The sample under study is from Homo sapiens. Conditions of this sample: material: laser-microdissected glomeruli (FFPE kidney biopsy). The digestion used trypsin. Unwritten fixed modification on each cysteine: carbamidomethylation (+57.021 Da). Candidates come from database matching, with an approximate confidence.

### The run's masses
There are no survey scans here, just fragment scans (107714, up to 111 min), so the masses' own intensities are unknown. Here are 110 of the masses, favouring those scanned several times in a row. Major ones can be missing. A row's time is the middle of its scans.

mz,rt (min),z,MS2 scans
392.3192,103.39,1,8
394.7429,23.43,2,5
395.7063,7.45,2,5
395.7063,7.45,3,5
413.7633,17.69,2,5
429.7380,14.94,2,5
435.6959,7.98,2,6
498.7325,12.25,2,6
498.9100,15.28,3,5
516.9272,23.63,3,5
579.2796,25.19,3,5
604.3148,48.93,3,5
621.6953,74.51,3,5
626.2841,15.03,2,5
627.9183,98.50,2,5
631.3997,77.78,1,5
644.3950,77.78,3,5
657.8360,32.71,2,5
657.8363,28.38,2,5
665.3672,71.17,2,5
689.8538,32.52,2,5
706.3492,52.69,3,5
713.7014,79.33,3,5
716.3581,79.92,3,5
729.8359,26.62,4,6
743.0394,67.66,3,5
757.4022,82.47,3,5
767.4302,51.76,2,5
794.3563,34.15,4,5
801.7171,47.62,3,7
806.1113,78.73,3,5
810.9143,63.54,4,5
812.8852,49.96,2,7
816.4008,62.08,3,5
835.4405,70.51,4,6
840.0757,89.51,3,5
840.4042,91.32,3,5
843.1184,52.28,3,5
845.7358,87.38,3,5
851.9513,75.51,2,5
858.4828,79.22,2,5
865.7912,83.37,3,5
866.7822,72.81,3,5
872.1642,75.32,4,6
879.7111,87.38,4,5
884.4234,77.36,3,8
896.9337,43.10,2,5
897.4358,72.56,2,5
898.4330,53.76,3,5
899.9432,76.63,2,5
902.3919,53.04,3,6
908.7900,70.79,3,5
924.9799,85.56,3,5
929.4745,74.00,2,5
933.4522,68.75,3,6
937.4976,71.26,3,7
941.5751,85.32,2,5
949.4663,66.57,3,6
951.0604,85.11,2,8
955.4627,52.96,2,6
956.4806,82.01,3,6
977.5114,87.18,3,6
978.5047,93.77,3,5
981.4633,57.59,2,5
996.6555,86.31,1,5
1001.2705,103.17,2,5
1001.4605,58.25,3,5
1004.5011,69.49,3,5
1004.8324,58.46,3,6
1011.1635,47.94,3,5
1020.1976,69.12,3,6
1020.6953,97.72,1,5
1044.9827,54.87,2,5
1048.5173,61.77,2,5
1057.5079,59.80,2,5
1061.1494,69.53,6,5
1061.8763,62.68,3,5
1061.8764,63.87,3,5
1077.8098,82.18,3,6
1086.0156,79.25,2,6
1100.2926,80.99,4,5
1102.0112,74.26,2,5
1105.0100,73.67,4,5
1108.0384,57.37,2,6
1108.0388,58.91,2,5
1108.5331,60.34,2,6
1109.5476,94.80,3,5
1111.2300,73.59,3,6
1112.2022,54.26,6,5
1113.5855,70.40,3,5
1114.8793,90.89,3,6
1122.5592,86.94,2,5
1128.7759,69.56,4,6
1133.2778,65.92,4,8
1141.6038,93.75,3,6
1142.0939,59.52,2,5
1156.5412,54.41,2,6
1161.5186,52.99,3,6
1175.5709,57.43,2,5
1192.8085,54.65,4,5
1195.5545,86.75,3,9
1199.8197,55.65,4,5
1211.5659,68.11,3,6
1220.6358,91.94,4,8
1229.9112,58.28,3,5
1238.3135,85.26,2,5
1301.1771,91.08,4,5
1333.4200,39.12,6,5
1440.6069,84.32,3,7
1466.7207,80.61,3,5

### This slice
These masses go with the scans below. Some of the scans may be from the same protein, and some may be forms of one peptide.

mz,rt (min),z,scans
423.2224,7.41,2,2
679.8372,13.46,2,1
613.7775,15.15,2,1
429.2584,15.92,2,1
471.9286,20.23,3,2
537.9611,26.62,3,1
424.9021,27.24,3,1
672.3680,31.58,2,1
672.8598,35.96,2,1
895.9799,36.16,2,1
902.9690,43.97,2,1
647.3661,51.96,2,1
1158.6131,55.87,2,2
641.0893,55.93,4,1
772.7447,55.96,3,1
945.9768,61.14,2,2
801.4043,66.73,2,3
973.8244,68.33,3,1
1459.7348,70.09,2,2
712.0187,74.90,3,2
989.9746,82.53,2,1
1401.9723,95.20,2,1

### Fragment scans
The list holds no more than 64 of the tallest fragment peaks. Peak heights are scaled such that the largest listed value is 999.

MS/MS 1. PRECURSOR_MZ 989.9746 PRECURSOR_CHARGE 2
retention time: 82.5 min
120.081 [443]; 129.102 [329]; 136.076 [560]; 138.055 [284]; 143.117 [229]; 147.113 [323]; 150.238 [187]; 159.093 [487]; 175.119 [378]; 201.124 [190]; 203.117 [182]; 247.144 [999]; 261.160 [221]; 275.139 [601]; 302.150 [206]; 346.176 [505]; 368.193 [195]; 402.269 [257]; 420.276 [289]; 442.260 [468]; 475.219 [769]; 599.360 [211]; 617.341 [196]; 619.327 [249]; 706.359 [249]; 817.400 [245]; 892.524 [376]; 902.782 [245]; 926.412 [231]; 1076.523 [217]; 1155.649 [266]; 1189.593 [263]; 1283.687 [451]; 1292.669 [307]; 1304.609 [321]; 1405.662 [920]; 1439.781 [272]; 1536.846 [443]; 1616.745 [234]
Ranked matches: {"(+26.02)-TFAEVTDLDNEVNNMLK": "80%"}
From: Laminin subunit gamma-1 (LAMC1, P11047), if the peptide is right
Explained peaks: y1 = 147.113, y5 = 619.327, y9 = 1076.523, y10 = 1189.593, y11 = 1304.609, y12 = 1405.662, y14^2+ = 817.400, b2 = 275.139, b3 = 346.176, b4 = 475.219, y1-18 = 129.102, y14-17 = 1616.745, a2 = 247.144, int. VT = 201.124, imm F = 120.081

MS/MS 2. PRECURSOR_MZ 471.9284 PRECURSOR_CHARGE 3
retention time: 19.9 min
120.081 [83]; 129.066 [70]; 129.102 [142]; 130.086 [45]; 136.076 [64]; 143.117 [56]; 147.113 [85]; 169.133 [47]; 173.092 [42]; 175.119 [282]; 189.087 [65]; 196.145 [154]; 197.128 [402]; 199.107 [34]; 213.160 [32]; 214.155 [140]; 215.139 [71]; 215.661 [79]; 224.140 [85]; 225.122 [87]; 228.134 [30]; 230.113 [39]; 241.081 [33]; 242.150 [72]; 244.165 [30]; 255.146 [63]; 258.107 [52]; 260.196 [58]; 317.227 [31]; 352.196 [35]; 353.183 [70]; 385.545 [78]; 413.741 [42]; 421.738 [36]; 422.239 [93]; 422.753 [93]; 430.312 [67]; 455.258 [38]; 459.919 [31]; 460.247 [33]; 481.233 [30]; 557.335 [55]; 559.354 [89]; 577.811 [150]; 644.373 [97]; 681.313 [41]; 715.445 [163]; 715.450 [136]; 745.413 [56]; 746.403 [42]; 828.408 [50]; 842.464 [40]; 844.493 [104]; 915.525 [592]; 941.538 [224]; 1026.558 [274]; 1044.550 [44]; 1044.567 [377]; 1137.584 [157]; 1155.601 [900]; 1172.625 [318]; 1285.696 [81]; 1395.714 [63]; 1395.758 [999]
Ranked matches: {"QLQEAEKELK(+42.01)R": "50%", "QLQEAEK(+42.01)ELKR": "40%"}
The doubt is over which residue is modified.
From: Laminin subunit gamma-1 (LAMC1, P11047)
Explained peaks (best match): y1 = 175.119, y5 = 715.445, y6 = 844.493, y7 = 915.525, y8 = 1044.567, y9 = 1172.625, b2 = 242.150, y6-18^2+ = 413.741, y8-18 = 1026.558, y9-17 = 1155.601, y9-18^2+ = 577.811, b2-18 = 224.140, b2-17 = 225.122, b3-18 = 352.196, b3-17 = 353.183, b6-18 = 681.313, a2 = 214.155, int. QE-28 = 230.113, int. QE = 258.107, imm K(ac) = 143.117

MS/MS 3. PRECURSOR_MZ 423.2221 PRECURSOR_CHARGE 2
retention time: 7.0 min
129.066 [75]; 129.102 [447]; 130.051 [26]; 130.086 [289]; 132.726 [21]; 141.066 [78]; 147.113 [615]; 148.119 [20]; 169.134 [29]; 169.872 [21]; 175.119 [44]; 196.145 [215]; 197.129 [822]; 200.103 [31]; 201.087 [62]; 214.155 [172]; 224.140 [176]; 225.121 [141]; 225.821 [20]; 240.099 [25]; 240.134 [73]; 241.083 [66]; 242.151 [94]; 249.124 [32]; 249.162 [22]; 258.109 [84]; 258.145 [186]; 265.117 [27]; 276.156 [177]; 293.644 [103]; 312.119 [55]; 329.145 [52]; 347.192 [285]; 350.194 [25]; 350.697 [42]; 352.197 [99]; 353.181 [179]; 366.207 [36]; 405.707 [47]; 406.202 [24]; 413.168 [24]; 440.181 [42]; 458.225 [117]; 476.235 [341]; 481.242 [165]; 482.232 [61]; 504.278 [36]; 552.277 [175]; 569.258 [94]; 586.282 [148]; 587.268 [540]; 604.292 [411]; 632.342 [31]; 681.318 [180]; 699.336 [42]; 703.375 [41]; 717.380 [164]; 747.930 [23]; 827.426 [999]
Ranked matches: {"QLQEAEK": "99%"}
From: Laminin subunit gamma-1 (LAMC1, P11047)
Explained peaks: y1 = 147.113, y2 = 276.156, y3 = 347.192, y4 = 476.235, y5 = 604.292, y6 = 717.380, b2 = 242.151, b6 = 699.336, y1-18 = 129.102, y1-17 = 130.086, y2-18 = 258.145, y4-18 = 458.225, y5-18 = 586.282, y5-17 = 587.268, y5-18^2+ = 293.644, b2-18 = 224.140, b2-17 = 225.121, b3-18 = 352.197, b3-17 = 353.181, b4-18 = 481.242, b5-18 = 552.277, b6-18 = 681.318, a2 = 214.155, int. EA = 201.087, int. QE-18 = 240.099, int. QE = 258.109, int. QEA = 329.145

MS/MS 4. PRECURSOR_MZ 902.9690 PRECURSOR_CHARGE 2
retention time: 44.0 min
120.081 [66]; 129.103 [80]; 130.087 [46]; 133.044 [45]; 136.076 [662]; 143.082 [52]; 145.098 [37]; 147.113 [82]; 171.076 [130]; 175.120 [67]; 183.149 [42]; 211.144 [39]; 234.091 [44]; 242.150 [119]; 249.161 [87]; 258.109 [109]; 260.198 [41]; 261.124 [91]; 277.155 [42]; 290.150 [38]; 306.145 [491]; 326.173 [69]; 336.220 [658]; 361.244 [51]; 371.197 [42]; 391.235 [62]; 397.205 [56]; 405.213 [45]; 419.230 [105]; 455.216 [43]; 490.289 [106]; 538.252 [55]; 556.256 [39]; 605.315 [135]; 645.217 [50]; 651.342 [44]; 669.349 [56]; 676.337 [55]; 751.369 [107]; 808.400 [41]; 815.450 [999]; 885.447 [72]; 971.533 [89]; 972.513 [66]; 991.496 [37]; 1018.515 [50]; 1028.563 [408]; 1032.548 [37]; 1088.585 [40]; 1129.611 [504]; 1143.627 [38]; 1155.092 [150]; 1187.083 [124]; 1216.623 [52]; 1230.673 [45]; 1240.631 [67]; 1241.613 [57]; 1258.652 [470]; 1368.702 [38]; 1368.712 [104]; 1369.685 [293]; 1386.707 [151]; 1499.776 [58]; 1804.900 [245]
Ranked matches: {"AAYLQETGK(+27.99)PLDETLK": "90%"}
From: Annexin A1 (ANXA1, P04083)
Explained peaks: y1 = 147.113, y2 = 260.198, y3 = 361.244, y4 = 490.289, y5 = 605.315, y7 = 815.450, y8 = 971.533, y9 = 1028.563, y10 = 1129.611, y11 = 1258.652, y12 = 1386.707, b2 = 143.082, b3 = 306.145, b4 = 419.230, b6 = 676.337, y1-18 = 129.103, y1-17 = 130.087, y11-18 = 1240.631, y12-18 = 1368.702, y12-17 = 1369.685, a4 = 391.235, int. PL-28 = 183.149, int. PL = 211.144, int. LQ = 242.150, int. YL-28 = 249.161, int. QE = 258.109, int. YL = 277.155, int. PLD = 326.173, int. YLQ = 405.213, int. PLDE = 455.216, int. PLDETL = 669.349, imm Y = 136.076

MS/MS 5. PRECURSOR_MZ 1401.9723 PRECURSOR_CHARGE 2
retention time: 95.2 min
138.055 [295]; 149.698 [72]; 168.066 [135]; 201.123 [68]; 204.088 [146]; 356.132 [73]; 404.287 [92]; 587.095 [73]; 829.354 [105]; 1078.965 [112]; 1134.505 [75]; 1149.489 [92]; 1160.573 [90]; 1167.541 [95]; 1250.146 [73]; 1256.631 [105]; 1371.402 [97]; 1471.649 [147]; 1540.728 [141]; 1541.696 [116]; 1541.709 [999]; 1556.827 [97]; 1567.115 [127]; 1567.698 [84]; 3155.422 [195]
Ranked matches: no confident match

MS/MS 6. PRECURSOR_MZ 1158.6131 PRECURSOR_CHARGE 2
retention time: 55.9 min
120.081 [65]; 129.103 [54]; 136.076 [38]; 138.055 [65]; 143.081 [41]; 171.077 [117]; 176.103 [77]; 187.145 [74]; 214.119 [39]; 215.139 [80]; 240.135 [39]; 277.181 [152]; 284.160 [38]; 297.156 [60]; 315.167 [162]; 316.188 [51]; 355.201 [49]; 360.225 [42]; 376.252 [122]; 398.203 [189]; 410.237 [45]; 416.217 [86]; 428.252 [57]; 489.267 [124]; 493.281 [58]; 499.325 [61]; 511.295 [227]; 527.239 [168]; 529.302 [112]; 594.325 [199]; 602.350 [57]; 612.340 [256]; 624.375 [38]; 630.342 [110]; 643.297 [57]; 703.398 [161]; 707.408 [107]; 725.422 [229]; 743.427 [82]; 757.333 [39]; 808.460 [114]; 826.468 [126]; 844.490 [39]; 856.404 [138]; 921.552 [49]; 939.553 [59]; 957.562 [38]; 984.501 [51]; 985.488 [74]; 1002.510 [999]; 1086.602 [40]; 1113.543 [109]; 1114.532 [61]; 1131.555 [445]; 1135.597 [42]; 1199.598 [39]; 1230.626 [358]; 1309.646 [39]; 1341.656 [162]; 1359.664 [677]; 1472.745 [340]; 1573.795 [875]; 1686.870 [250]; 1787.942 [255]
Ranked matches: {"TLTGK(+27.99)TITLEVEPSDTIENVK": "90%"}
From: Ubiquitin-ribosomal protein eL40 fusion protein (UBA52, P62987) (or a close relative)
Explained peaks: y3 = 360.225, y4 = 489.267, y5 = 602.350, y6 = 703.398, y9 = 1002.510, y10 = 1131.555, y11 = 1230.626, y12 = 1359.664, y13 = 1472.745, y14 = 1573.795, y15 = 1686.870, y16 = 1787.942, b2 = 215.139, b3 = 316.188, b5 = 529.302, b6 = 630.342, b7 = 743.427, b9 = 957.562, b10 = 1086.602, y1-18 = 129.103, y9-18 = 984.501, y9-17 = 985.488, y10-18 = 1113.543, y10-17 = 1114.532, y12-18 = 1341.656, b4-18 = 355.201, b5-18 = 511.295, b6-18 = 612.340, b7-18 = 725.422, b8-18 = 826.468, b9-18 = 939.553, a2 = 187.145, int. GK(+27.99) = 214.119, int. TGK(+27.99)-18 = 297.156, int. TGK(+27.99) = 315.167, int. TGK(+27.99)T = 416.217, int. LTGK(+27.99) = 428.252, int. PSDTIE = 643.297

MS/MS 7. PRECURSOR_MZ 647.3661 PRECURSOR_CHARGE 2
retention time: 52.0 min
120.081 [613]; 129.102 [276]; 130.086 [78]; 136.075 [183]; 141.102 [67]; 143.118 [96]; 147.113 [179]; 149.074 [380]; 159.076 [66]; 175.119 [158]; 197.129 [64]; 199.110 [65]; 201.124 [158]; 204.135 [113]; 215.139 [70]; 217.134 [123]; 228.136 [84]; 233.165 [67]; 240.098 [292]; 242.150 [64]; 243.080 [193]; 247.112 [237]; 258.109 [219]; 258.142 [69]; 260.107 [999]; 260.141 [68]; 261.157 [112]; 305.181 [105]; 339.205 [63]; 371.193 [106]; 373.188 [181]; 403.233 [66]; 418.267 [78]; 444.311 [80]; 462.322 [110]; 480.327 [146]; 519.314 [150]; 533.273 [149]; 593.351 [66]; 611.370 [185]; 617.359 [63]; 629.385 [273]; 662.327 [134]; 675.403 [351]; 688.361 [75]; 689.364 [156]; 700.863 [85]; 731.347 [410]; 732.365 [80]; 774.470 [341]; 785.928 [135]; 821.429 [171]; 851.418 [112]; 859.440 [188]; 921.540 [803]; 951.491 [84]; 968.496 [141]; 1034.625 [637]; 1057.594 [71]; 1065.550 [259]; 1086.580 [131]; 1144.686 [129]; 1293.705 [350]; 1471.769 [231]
Ranked matches: {"MQIFVK(+27.99)TLTGK": "90%"}
From: Ubiquitin-ribosomal protein eL40 fusion protein (UBA52, P62987) (or a close relative)
Explained peaks: y1 = 147.113, y2 = 204.135, y3 = 305.181, y4 = 418.267, y5 = 519.314, y6 = 675.403, y7 = 774.470, y8 = 921.540, y9 = 1034.625, b2 = 260.107, b3 = 373.188, y1-18 = 129.102, y1-17 = 130.086, b2-17 = 243.080, b7-17 = 859.440, int. TG = 159.076, int. TL-18 = 197.129, int. TL = 215.139, int. IF-28 = 233.165, int. QI = 242.150, int. IF = 261.157, int. FVK(+27.99) = 403.233, imm F = 120.081

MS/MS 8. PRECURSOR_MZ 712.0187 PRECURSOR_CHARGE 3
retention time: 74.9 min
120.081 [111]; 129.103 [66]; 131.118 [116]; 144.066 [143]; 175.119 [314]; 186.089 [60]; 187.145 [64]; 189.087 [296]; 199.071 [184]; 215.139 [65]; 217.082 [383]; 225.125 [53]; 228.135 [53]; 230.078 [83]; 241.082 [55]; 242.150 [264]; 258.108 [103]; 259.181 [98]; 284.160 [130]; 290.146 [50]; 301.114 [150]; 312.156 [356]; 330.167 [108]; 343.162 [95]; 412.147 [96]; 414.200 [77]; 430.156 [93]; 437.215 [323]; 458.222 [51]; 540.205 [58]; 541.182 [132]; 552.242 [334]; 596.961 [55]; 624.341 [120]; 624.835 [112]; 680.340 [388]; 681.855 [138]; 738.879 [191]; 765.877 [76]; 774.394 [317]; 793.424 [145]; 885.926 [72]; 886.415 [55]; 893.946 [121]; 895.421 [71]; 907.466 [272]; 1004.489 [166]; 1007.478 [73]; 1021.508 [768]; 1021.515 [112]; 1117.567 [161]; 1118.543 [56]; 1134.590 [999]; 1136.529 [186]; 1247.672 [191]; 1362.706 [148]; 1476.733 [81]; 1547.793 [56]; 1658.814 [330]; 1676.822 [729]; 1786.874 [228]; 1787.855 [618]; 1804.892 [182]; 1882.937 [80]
Ranked matches: {"DTLQEANDILNNLKDFDR": "99%"}
From: Laminin subunit gamma-1 (LAMC1, P11047)
Explained peaks: y1 = 175.119, y2 = 290.146, y3 = 437.215, y4 = 552.242, y5 = 680.340, y6 = 793.424, y7 = 907.466, y8 = 1021.508, y9 = 1134.590, y10 = 1247.672, y10^2+ = 624.341, y11 = 1362.706, y11^2+ = 681.855, y12 = 1476.733, y12^2+ = 738.879, y13 = 1547.793, y13^2+ = 774.394, y14 = 1676.822, y15 = 1804.892, b2 = 217.082, b3 = 330.167, b4 = 458.222, y8-17 = 1004.489, y9-17 = 1117.567, y13-17^2+ = 765.877, y14-18 = 1658.814, y15-18 = 1786.874, y15-17 = 1787.855, y15-18^2+ = 893.946, b2-18 = 199.071, b3-18 = 312.156, a2 = 189.087, int. AN = 186.089, int. TL-28 = 187.145, int. TL = 215.139, int. LN = 228.135, int. ND = 230.078, int. LQ = 242.150, int. QE = 258.108, int. AND = 301.114, int. NDI = 343.162, int. ANDI = 414.200, int. EAND = 430.156, imm F = 120.081

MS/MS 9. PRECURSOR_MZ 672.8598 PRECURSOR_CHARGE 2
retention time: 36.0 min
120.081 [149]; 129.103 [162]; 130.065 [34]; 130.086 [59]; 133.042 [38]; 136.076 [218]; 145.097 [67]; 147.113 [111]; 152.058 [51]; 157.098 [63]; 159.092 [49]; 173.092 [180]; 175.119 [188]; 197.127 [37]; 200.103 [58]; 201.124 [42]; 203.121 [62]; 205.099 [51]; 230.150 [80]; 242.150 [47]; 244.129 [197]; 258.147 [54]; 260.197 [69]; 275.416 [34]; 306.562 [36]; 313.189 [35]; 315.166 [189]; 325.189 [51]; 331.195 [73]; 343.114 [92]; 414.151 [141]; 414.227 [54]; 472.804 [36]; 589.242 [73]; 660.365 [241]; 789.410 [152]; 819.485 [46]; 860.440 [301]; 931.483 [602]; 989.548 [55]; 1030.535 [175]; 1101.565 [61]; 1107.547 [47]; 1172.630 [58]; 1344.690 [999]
Ranked matches: {"TAAAVAAQ(+0.98)SGILDR": "99%"}
From: Sulfide:quinone oxidoreductase, mitochondrial (SQOR, Q9Y6N5)
Explained peaks: y1 = 175.119, y6 = 660.365, y7 = 789.410, y8 = 860.440, y9 = 931.483, y12 = 1172.630, b2 = 173.092, b3 = 244.129, b4 = 315.166, a2 = 145.097, int. AAV = 242.150, int. AAAV = 313.189

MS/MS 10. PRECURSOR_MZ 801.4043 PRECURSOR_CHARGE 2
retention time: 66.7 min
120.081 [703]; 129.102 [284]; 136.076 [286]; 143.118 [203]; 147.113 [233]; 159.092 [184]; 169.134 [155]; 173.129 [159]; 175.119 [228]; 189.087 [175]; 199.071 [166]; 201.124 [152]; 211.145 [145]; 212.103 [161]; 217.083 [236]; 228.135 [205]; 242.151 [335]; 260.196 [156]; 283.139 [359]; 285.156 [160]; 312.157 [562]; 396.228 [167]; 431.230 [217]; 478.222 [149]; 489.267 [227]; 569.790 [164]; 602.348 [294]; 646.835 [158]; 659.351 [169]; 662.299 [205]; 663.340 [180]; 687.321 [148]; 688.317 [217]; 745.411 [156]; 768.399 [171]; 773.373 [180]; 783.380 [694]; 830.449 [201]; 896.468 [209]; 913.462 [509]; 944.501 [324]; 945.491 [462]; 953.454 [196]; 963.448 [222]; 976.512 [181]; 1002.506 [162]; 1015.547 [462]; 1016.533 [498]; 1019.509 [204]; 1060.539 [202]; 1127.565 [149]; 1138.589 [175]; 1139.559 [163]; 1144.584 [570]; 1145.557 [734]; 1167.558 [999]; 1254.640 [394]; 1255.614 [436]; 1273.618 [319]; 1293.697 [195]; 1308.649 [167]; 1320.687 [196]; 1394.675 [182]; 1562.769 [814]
Against scan 8, the neutral mass is about 532.24 Da lighter. Recurring here: scan 8's b2. Shifted by that mass: that scan's y8 to 489.267 (y4 here), y9 to 602.348 (y5 here), y11 to 830.449 (y7 here), y12 to 944.501 (y8 here), y13 to 1015.547 (y9 here).
Ranked matches: {"DTLQEANDILNN(+0.98)LK": "65%", "DTLQEANDILN(+0.98)NLK": "30%"}
The doubt is over which residue is modified.
From: Laminin subunit gamma-1 (LAMC1, P11047)
Explained peaks (best match): y1 = 147.113, y2 = 260.196, y4 = 489.267, y5 = 602.348, y7 = 830.449, y8 = 944.501, y9 = 1015.547, y10 = 1144.584, b2 = 217.083, y1-18 = 129.102, y10-17 = 1127.565, y11-18 = 1254.640, y11-17 = 1255.614, b2-18 = 199.071, b3-18 = 312.157, a2 = 189.087

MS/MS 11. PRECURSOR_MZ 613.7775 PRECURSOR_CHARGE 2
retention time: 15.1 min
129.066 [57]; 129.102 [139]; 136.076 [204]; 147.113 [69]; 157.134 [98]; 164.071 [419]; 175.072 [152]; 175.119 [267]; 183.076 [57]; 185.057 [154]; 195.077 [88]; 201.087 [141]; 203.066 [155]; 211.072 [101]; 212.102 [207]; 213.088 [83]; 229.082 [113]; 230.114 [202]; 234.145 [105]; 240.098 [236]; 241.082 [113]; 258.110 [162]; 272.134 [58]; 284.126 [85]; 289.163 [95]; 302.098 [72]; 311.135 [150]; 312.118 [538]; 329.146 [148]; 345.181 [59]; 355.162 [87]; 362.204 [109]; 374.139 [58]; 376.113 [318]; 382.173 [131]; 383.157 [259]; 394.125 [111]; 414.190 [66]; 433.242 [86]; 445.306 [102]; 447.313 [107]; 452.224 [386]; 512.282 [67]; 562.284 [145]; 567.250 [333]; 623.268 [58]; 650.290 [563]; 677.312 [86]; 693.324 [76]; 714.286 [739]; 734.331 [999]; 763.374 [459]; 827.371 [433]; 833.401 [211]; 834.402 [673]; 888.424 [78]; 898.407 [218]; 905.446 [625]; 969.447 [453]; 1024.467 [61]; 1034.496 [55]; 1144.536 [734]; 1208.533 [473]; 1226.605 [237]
Ranked matches: {"QEAAIM(+15.99)DYNR": "99%"}
From: Laminin subunit gamma-1 (LAMC1, P11047)
Explained peaks: y1 = 175.119, y2 = 289.163, y3 = 452.224, y4 = 567.250, y5 = 714.286, y6 = 827.371, y6^2+ = 414.190, y7 = 898.407, y8 = 969.447, b2 = 258.110, b3 = 329.146, y2-17 = 272.134, y5-64 = 650.290, y6-64 = 763.374, y8-64 = 905.446, y9-64 = 1034.496, b2-18 = 240.098, b2-17 = 241.082, b3-18 = 311.135, b3-17 = 312.118, b4-18 = 382.173, b4-17 = 383.157, a2 = 230.114, imm Y = 136.076

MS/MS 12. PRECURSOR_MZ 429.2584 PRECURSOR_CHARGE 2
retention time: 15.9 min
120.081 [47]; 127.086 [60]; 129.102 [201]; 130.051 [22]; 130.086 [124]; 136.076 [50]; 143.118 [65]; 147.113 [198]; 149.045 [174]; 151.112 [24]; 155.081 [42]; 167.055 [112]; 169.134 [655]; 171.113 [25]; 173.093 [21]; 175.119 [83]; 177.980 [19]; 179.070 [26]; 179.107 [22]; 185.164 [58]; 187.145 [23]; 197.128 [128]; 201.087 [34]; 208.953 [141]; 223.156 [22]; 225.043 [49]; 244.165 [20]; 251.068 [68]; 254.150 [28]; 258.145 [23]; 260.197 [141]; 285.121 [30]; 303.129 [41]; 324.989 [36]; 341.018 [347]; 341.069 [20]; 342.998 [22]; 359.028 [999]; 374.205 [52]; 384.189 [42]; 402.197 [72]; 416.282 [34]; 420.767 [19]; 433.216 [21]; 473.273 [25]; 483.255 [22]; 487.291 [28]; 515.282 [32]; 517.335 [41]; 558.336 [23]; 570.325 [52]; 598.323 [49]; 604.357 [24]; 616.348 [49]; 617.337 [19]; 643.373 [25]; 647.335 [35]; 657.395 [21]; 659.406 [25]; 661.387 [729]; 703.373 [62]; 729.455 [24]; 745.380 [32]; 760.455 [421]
Ranked matches: {"PVGSTGVIK": "90%"}
From: PDZ and LIM domain protein 5 (PDLIM5, Q96HC4)
Explained peaks: y1 = 147.113, y2 = 260.197, y4 = 416.282, y5 = 517.335, y7 = 661.387, y8 = 760.455, b2 = 197.128, b3 = 254.150, b7 = 598.323, y1-18 = 129.102, y1-17 = 130.086, y7-18 = 643.373, a2 = 169.134, a7 = 570.325, int. TGV = 258.145, int. GSTG = 303.129

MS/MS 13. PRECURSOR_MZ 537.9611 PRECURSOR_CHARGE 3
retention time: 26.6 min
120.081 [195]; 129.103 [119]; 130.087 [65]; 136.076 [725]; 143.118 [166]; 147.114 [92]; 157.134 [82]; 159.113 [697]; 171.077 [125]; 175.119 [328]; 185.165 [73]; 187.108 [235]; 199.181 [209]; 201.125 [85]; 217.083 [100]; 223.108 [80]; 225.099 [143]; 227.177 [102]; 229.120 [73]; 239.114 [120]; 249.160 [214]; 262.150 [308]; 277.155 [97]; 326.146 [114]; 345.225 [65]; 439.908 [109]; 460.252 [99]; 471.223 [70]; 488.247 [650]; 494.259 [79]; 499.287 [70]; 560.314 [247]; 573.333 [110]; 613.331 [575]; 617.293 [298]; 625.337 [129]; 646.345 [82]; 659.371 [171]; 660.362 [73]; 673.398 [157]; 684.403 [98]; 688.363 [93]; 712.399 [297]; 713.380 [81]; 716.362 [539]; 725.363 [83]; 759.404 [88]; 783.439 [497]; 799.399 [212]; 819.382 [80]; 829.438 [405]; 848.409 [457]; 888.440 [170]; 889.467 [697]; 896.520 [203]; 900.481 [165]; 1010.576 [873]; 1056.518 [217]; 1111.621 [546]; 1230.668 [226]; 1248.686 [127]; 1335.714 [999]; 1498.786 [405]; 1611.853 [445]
Ranked matches: {"K(+14.02)VGAENVAIVEPSER": "80%", "KVGAE(+14.02)NVAIVEPSER": "5%"}
The doubt is over which residue is modified.
From: Sulfide:quinone oxidoreductase, mitochondrial (SQOR, Q9Y6N5)
Explained peaks (best match): y1 = 175.119, y4 = 488.247, y5 = 617.293, y6 = 716.362, y7 = 829.438, y8 = 900.481, b5 = 499.287, b6 = 613.331, b7 = 712.399, b8 = 783.439, b9 = 896.520, y4-17 = 471.223, b13-17^2+ = 646.345, a7 = 684.403

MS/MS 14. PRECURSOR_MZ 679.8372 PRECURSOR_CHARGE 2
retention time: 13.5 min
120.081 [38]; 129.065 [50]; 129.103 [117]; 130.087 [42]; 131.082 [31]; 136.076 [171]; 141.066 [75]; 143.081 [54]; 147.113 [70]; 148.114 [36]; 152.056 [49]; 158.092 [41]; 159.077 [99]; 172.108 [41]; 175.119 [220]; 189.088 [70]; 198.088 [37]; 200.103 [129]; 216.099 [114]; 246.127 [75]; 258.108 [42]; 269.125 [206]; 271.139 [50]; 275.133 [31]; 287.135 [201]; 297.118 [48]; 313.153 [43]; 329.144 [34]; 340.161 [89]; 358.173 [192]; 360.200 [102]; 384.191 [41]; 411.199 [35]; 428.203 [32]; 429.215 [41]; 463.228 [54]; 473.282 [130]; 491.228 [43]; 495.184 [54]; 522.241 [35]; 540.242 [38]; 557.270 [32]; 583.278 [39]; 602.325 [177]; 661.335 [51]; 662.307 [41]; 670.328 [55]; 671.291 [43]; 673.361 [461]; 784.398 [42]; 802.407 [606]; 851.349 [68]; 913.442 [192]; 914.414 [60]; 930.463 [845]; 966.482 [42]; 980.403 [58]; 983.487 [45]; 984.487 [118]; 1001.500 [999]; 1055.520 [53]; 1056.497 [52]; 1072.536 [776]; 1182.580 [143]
Ranked matches: {"ASQAAQEAEINAR": "99%"}
From: Laminin subunit gamma-1 (LAMC1, P11047)
Explained peaks: y1 = 175.119, y3 = 360.200, y4 = 473.282, y5 = 602.325, y6 = 673.361, y7 = 802.407, y8 = 930.463, y9 = 1001.500, y10 = 1072.536, b2 = 159.077, b3 = 287.135, b4 = 358.173, b6 = 557.270, y1-17 = 158.092, y7-18 = 784.398, y8-17 = 913.442, y9-18 = 983.487, y10-17 = 1055.520, y11-18 = 1182.580, b2-18 = 141.066, b3-18 = 269.125, b4-18 = 340.161, b5-18 = 411.199, b6-17 = 540.242, a2 = 131.082, int. AA = 143.081, int. QA-28 = 172.108, int. SQ-18 = 198.088, int. QA = 200.103, int. SQ = 216.099, int. QE = 258.108, int. QAA = 271.139, int. AQE = 329.144

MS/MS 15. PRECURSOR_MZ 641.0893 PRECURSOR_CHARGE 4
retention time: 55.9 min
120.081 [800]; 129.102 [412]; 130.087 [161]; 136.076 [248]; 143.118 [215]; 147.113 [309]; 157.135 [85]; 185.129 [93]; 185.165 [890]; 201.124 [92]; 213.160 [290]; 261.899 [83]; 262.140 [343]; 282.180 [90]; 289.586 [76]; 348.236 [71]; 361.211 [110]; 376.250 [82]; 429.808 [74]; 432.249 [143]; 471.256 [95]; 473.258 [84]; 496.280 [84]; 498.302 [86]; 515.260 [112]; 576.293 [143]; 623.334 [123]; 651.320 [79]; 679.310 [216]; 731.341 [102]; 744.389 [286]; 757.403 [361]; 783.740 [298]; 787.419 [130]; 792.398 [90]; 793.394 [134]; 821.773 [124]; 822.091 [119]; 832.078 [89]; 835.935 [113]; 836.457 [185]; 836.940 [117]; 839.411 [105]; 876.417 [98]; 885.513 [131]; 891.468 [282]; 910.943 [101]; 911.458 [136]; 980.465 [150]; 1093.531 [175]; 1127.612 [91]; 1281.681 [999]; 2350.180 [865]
Ranked matches: {"VLMEK(+14.02)EFPGFLENQKDPLAVDK": "55%", "VLME(+14.02)KEFPGFLENQKDPLAVDK": "15%", "VLMEKE(+14.02)FPGFLENQKDPLAVDK": "15%"}
The doubt is over which residue is modified.
From: Protein S100-A10 (S100A10, P60903)
Explained peaks (best match): y1 = 147.113, y2 = 262.140, y3 = 361.211, y4 = 432.249, y7 = 757.403, y8 = 885.513, y10 = 1127.612, y14^2+ = 787.419, y15^2+ = 835.935, y20^3+ = 783.740, b2 = 213.160, b6 = 744.389, b7 = 891.468, y1-18 = 129.102, y1-17 = 130.087, a2 = 185.165, int. LA-28 = 157.135, int. LA = 185.129, int. PLA = 282.180, int. PLAVD = 496.280, imm F = 120.081

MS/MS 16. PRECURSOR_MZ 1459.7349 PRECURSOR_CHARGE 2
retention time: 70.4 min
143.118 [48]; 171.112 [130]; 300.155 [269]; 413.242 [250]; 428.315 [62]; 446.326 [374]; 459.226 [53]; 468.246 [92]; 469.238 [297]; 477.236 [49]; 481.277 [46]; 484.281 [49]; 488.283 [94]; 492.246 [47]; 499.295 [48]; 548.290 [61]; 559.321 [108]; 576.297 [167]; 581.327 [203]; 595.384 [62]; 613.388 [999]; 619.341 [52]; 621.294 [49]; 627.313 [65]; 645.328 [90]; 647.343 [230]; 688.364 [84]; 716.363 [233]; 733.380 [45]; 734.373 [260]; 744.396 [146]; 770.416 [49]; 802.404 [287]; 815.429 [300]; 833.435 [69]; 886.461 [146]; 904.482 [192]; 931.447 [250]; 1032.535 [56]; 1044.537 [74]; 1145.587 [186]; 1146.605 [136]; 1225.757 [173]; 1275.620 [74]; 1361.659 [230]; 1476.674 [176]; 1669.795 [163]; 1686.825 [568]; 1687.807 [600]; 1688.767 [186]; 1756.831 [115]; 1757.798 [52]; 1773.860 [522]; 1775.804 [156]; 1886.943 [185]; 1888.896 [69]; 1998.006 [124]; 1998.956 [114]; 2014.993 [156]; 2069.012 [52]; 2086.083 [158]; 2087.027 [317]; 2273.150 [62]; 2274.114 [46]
Ranked matches: {"AVEIYASVAQLSPLDSETLENEANNIK": "99%"}
From: Laminin subunit gamma-1 (LAMC1, P11047)
Explained peaks: y4 = 488.283, y5 = 559.321, y6 = 688.364, y7 = 802.404, y8 = 931.447, y9 = 1044.537, y10 = 1145.587, y12 = 1361.659, y13 = 1476.674, y15 = 1686.825, y17 = 1886.943, y18 = 2014.993, b2 = 171.112, b3 = 300.155, b4 = 413.242, b5 = 576.297, b6 = 647.343, b7 = 734.373, b8 = 833.435, b9 = 904.482, b10 = 1032.535, b17 = 1773.860, y15-17 = 1669.795, y18-17 = 1998.006, y19-17 = 2069.012, b7-18 = 716.363, b8-18 = 815.429, b9-18 = 886.461, a2 = 143.118, a6 = 619.341, int. EIYA = 477.236

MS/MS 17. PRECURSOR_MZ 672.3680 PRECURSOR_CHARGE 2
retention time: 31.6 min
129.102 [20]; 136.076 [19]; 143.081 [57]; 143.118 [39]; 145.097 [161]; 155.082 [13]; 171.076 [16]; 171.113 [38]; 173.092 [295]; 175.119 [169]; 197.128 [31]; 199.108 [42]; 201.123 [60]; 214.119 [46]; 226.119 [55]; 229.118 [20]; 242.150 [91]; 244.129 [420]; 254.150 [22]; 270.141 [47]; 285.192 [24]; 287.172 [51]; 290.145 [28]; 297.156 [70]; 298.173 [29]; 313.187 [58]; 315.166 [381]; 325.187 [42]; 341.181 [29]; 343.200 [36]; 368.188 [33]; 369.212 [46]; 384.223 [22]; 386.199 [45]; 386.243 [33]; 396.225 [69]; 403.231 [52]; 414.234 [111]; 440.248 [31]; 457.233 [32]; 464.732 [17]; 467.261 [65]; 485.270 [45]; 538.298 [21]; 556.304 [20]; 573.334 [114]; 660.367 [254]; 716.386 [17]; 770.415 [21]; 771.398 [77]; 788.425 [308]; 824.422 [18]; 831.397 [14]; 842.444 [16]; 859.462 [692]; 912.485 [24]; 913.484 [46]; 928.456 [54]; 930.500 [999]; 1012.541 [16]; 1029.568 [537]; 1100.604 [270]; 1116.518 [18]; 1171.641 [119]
Compared with scan 9, the neutral mass is about 0.98 Da lighter. Shared peaks include that scan's b2, b3, b4, y1 and y6. Shifted by that mass: that scan's y7 to 788.425, y8 to 859.462, y9 to 930.500, y12 to 1171.641.
Ranked matches: {"TAAAVAAQSGILDR": "99%"}
From: Sulfide:quinone oxidoreductase, mitochondrial (SQOR, Q9Y6N5)
Explained peaks: y1 = 175.119, y2 = 290.145, y3 = 403.231, y5 = 573.334, y6 = 660.367, y7 = 788.425, y8 = 859.462, y9 = 930.500, y10 = 1029.568, y11 = 1100.604, y12 = 1171.641, b2 = 173.092, b3 = 244.129, b4 = 315.166, b5 = 414.234, b6 = 485.270, b7 = 556.304, b9 = 771.398, y3-17 = 386.199, y7-18 = 770.415, y9-18 = 912.485, y10-17 = 1012.541, b2-18 = 155.082, b3-18 = 226.119, b4-18 = 297.156, b5-18 = 396.225, b6-18 = 467.261, b7-18 = 538.298, a2 = 145.097, a4 = 287.172, int. AA = 143.081, int. AV-28 = 143.118, int. AV = 171.113, int. LD-28 = 201.123, int. AAA = 214.119, int. LD = 229.118, int. AAV = 242.150, int. AAAV = 313.187

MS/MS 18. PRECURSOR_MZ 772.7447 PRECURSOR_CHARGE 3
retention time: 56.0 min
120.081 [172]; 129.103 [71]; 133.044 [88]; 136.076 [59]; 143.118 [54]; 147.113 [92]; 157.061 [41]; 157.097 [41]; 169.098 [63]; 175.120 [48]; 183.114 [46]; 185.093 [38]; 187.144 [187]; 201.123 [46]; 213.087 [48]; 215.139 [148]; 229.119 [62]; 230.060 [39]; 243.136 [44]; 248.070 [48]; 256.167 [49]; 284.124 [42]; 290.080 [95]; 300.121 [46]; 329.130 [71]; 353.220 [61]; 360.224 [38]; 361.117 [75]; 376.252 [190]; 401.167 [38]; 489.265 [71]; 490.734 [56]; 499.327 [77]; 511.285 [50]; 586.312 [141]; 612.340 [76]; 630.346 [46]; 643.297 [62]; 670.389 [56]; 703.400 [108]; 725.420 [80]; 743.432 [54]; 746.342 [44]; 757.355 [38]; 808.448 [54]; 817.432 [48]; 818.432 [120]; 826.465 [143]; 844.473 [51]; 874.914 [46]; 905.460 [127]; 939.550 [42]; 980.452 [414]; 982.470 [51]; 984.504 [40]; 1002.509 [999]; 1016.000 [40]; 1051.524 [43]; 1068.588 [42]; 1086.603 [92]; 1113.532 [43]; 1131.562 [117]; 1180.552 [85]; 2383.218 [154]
Same neutral mass as scan 6, at another charge and at about the same time. The peaks in common include scan 6's b6, b7, b10, y3, y4, y6, y9 and y10.
Ranked matches: {"TLTGK(+27.99)TITLEVEPSDTIENVK": "85%"}
From: Ubiquitin-ribosomal protein eL40 fusion protein (UBA52, P62987) (or a close relative)
Explained peaks: y1 = 147.113, y3 = 360.224, y4 = 489.265, y6 = 703.400, y7 = 818.432, y8 = 905.460, y9 = 1002.509, y10 = 1131.562, b2 = 215.139, b6 = 630.346, b7 = 743.432, b8 = 844.473, b10 = 1086.603, y1-18 = 129.103, y9-18 = 984.504, y10-18 = 1113.532, b5-18 = 511.285, b6-18 = 612.340, b7-18 = 725.420, b8-18 = 826.465, b9-18 = 939.550, b10-18 = 1068.588, a2 = 187.144, int. PS-28 = 157.097, int. PS = 185.093, int. EV-28 = 201.123, int. EV = 229.119, int. LE = 243.136, int. PSD = 300.121, int. PSDT = 401.167, int. PSDTIE = 643.297

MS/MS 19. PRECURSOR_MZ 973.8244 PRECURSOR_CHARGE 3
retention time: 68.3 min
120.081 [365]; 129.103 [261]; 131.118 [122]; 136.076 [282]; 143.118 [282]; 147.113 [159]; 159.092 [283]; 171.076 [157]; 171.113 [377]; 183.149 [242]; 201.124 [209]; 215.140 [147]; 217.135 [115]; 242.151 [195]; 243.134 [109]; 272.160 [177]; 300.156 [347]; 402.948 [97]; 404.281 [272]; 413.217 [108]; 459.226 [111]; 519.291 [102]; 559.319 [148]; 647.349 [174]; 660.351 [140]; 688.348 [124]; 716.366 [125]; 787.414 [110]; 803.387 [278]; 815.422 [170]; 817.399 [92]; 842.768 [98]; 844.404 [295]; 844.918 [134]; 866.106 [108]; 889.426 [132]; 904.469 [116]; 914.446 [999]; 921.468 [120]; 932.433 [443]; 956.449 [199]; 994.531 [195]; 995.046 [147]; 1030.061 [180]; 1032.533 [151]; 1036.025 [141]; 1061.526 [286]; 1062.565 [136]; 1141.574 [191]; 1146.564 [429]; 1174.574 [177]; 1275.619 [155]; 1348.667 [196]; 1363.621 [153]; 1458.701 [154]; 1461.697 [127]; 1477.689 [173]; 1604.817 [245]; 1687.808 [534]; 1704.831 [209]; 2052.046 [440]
Compared with scan 16, this peptide measures about 1.00 Da heavier. Shared peaks include that scan's b2, b3, b6, b9, b10 and y5. Moved by the same mass: that scan's y7 to 803.387, y8 to 932.433, y10 to 1146.564, y13 to 1477.689, y15 to 1687.808.
Ranked matches: {"AVEIYASVAQLSPLDSETLEN(+0.98)EANNIK": "90%"}
From: Laminin subunit gamma-1 (LAMC1, P11047)
Explained peaks: y1 = 147.113, y5 = 559.319, y7 = 803.387, y8 = 932.433, y10 = 1146.564, y11 = 1275.619, y13 = 1477.689, y15 = 1687.808, y15^2+ = 844.404, b2 = 171.113, b3 = 300.156, b6 = 647.349, b9 = 904.469, b10 = 1032.533, y1-18 = 129.103, b7-18 = 716.366, b8-18 = 815.422, a2 = 143.118, a3 = 272.160, int. ANNI = 413.217, imm Y = 136.076

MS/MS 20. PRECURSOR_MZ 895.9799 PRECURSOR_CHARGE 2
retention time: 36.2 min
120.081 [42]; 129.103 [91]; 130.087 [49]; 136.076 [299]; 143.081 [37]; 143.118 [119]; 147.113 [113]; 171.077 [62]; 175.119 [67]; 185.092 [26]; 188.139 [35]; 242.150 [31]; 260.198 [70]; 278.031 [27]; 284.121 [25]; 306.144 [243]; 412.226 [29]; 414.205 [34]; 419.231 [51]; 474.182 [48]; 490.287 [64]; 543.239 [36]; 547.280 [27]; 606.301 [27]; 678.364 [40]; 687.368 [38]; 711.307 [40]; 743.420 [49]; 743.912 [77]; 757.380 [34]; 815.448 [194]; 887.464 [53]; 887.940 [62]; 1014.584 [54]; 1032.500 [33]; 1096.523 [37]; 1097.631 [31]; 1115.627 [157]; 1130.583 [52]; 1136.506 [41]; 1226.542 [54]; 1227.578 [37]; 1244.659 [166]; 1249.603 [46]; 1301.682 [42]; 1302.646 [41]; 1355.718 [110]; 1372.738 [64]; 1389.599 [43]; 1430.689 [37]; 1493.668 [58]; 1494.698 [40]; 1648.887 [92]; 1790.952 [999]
Compared with scan 4, this peptide measures about 13.98 Da lighter. The peaks in common include that scan's b2, b3, b4, y1, y2, y4 and y7. Shifted by that mass: that scan's y9 to 1014.584, y10 to 1115.627, y11 to 1244.659, y12 to 1372.738.
Ranked matches: {"AAYLQETGK(+14.02)PLDETLK": "90%"}
From: Annexin A1 (ANXA1, P04083)
Explained peaks: y1 = 147.113, y2 = 260.198, y4 = 490.287, y7 = 815.448, y9 = 1014.584, y10 = 1115.627, y11 = 1244.659, y12 = 1372.738, y13^2+ = 743.420, y14 = 1648.887, b2 = 143.081, b3 = 306.144, b4 = 419.231, b5 = 547.280, b12 = 1301.682, b13 = 1430.689, y1-18 = 129.103, y1-17 = 130.087, y10-18 = 1097.631, y12-17 = 1355.718, y12-17^2+ = 678.364, b14-18^2+ = 757.380, precursor-17^2+ = 887.464, precursor = 1790.952, int. LQ = 242.150, imm Y = 136.076

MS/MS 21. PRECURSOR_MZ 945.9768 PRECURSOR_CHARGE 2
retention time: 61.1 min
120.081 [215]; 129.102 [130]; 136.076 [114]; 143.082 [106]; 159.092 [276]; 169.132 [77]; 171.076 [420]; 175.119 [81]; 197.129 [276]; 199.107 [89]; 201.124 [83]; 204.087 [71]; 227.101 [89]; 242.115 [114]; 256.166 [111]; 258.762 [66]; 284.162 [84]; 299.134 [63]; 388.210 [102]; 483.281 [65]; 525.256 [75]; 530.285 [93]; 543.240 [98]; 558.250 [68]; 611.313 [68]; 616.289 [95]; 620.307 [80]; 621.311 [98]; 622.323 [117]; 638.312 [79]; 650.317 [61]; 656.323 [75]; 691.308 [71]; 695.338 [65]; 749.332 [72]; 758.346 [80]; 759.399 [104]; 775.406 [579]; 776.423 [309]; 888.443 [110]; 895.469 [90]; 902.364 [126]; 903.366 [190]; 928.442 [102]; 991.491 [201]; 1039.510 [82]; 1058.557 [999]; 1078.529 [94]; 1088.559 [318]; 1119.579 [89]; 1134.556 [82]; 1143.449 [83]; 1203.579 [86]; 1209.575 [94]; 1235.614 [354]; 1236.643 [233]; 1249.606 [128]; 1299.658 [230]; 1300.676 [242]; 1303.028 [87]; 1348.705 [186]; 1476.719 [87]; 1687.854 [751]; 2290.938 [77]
Ranked matches: {"TPESQLFSIEDIQEVR": "99%"}
From: 1-phosphatidylinositol 4,5-bisphosphate phosphodiesterase delta-1 (PLCD1, P51178)
Explained peaks: y1 = 175.119, y6 = 759.399, y7 = 888.443, y9 = 1088.559, y10 = 1235.614, y11 = 1348.705, b2 = 199.107, b5 = 543.240, b6 = 656.323, b6-18 = 638.312, imm F = 120.081

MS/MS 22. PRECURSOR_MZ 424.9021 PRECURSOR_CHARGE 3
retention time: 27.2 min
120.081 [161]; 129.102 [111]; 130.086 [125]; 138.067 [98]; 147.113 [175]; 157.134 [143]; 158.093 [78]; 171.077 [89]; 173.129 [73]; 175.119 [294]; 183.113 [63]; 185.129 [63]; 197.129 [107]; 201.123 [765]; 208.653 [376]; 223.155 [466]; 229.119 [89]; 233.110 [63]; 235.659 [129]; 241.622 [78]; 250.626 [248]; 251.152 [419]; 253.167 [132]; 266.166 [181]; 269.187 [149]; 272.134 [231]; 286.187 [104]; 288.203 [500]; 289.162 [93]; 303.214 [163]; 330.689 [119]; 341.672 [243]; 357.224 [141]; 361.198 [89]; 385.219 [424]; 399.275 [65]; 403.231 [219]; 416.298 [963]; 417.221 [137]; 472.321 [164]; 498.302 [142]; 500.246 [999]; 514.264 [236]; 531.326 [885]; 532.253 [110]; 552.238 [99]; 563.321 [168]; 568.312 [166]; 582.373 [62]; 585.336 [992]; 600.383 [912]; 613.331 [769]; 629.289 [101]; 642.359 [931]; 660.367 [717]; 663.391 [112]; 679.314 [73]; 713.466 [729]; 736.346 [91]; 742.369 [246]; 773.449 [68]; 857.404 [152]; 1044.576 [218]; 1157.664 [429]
Ranked matches: {"DIRN(+0.98)LEDIRK": "99%"}
From: Laminin subunit gamma-1 (LAMC1, P11047)
Explained peaks: y1 = 147.113, y2 = 303.214, y3 = 416.298, y3^2+ = 208.653, y4 = 531.326, y4^2+ = 266.166, y5 = 660.367, y5^2+ = 330.689, y6 = 773.449, y8 = 1044.576, y9 = 1157.664, b2 = 229.119, b3 = 385.219, b4 = 500.246, b4^2+ = 250.626, b5 = 613.331, b6 = 742.369, b7 = 857.404, y1-18 = 129.102, y1-17 = 130.086, y2-17 = 286.187, y3-17 = 399.275, y5-18 = 642.359, b4-18^2+ = 241.622, a2 = 201.123, a3 = 357.224, a5 = 585.336, int. RN(+0.98) = 272.134, int. IRN(+0.98)L = 498.302, int. RN(+0.98)LE = 514.264

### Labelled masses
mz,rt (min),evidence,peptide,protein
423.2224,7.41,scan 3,QLQEAEK,LAMC1
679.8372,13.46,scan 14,ASQAAQEAEINAR,LAMC1
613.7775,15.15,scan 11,QEAAIM(+15.99)DYNR,LAMC1
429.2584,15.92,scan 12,PVGSTGVIK,PDLIM5
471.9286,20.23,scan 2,QLQEAEKELK(+42.01)R (site uncertain),LAMC1
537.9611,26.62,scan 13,K(+14.02)VGAENVAIVEPSER (site uncertain),SQOR
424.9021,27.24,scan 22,DIRN(+0.98)LEDIRK,LAMC1
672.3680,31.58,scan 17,TAAAVAAQSGILDR,SQOR
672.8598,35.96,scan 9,TAAAVAAQ(+0.98)SGILDR,SQOR
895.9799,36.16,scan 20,AAYLQETGK(+14.02)PLDETLK,ANXA1
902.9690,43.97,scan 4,AAYLQETGK(+27.99)PLDETLK,ANXA1
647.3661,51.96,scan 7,MQIFVK(+27.99)TLTGK,UBA52 (or a close relative)
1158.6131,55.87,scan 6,TLTGK(+27.99)TITLEVEPSDTIENVK,UBA52 (or a close relative)
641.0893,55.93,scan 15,VLMEK(+14.02)EFPGFLENQKDPLAVDK (site uncertain),S100A10
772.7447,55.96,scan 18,TLTGK(+27.99)TITLEVEPSDTIENVK,UBA52 (or a close relative)
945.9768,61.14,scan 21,TPESQLFSIEDIQEVR,PLCD1
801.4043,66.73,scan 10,DTLQEANDILNN(+0.98)LK (site uncertain),LAMC1
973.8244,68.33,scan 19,AVEIYASVAQLSPLDSETLEN(+0.98)EANNIK,LAMC1
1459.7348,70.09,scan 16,AVEIYASVAQLSPLDSETLENEANNIK,LAMC1
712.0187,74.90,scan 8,DTLQEANDILNNLKDFDR,LAMC1
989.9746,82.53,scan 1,(+26.02)-TFAEVTDLDNEVNNMLK (uncertain),"LAMC1, if the peptide is right"
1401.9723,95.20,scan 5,unknown,-

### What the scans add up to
- Scans 2, 3, 8, 10, 11, 14, 16, 19 and 22: 8 peptides of Laminin subunit gamma-1 (LAMC1, P11047). These scans cover residues 1264-1290, 1358-1375, 1467-1477, 1492-1504, 1568-1577 and 1585-1594 of its 1609 residues. Scan 1 may belong here too.
- Scans 6, 7 and 18: 2 peptides of Ubiquitin-ribosomal protein eL40 fusion protein (UBA52, P62987). These scans cover residues 1-27 of its 128 residues. Each could also come from a close relative.
- Scans 9, 13 and 17: 2 peptides of Sulfide:quinone oxidoreductase, mitochondrial (SQOR, Q9Y6N5). These scans cover residues 65-79 and 345-358 of its 450 residues.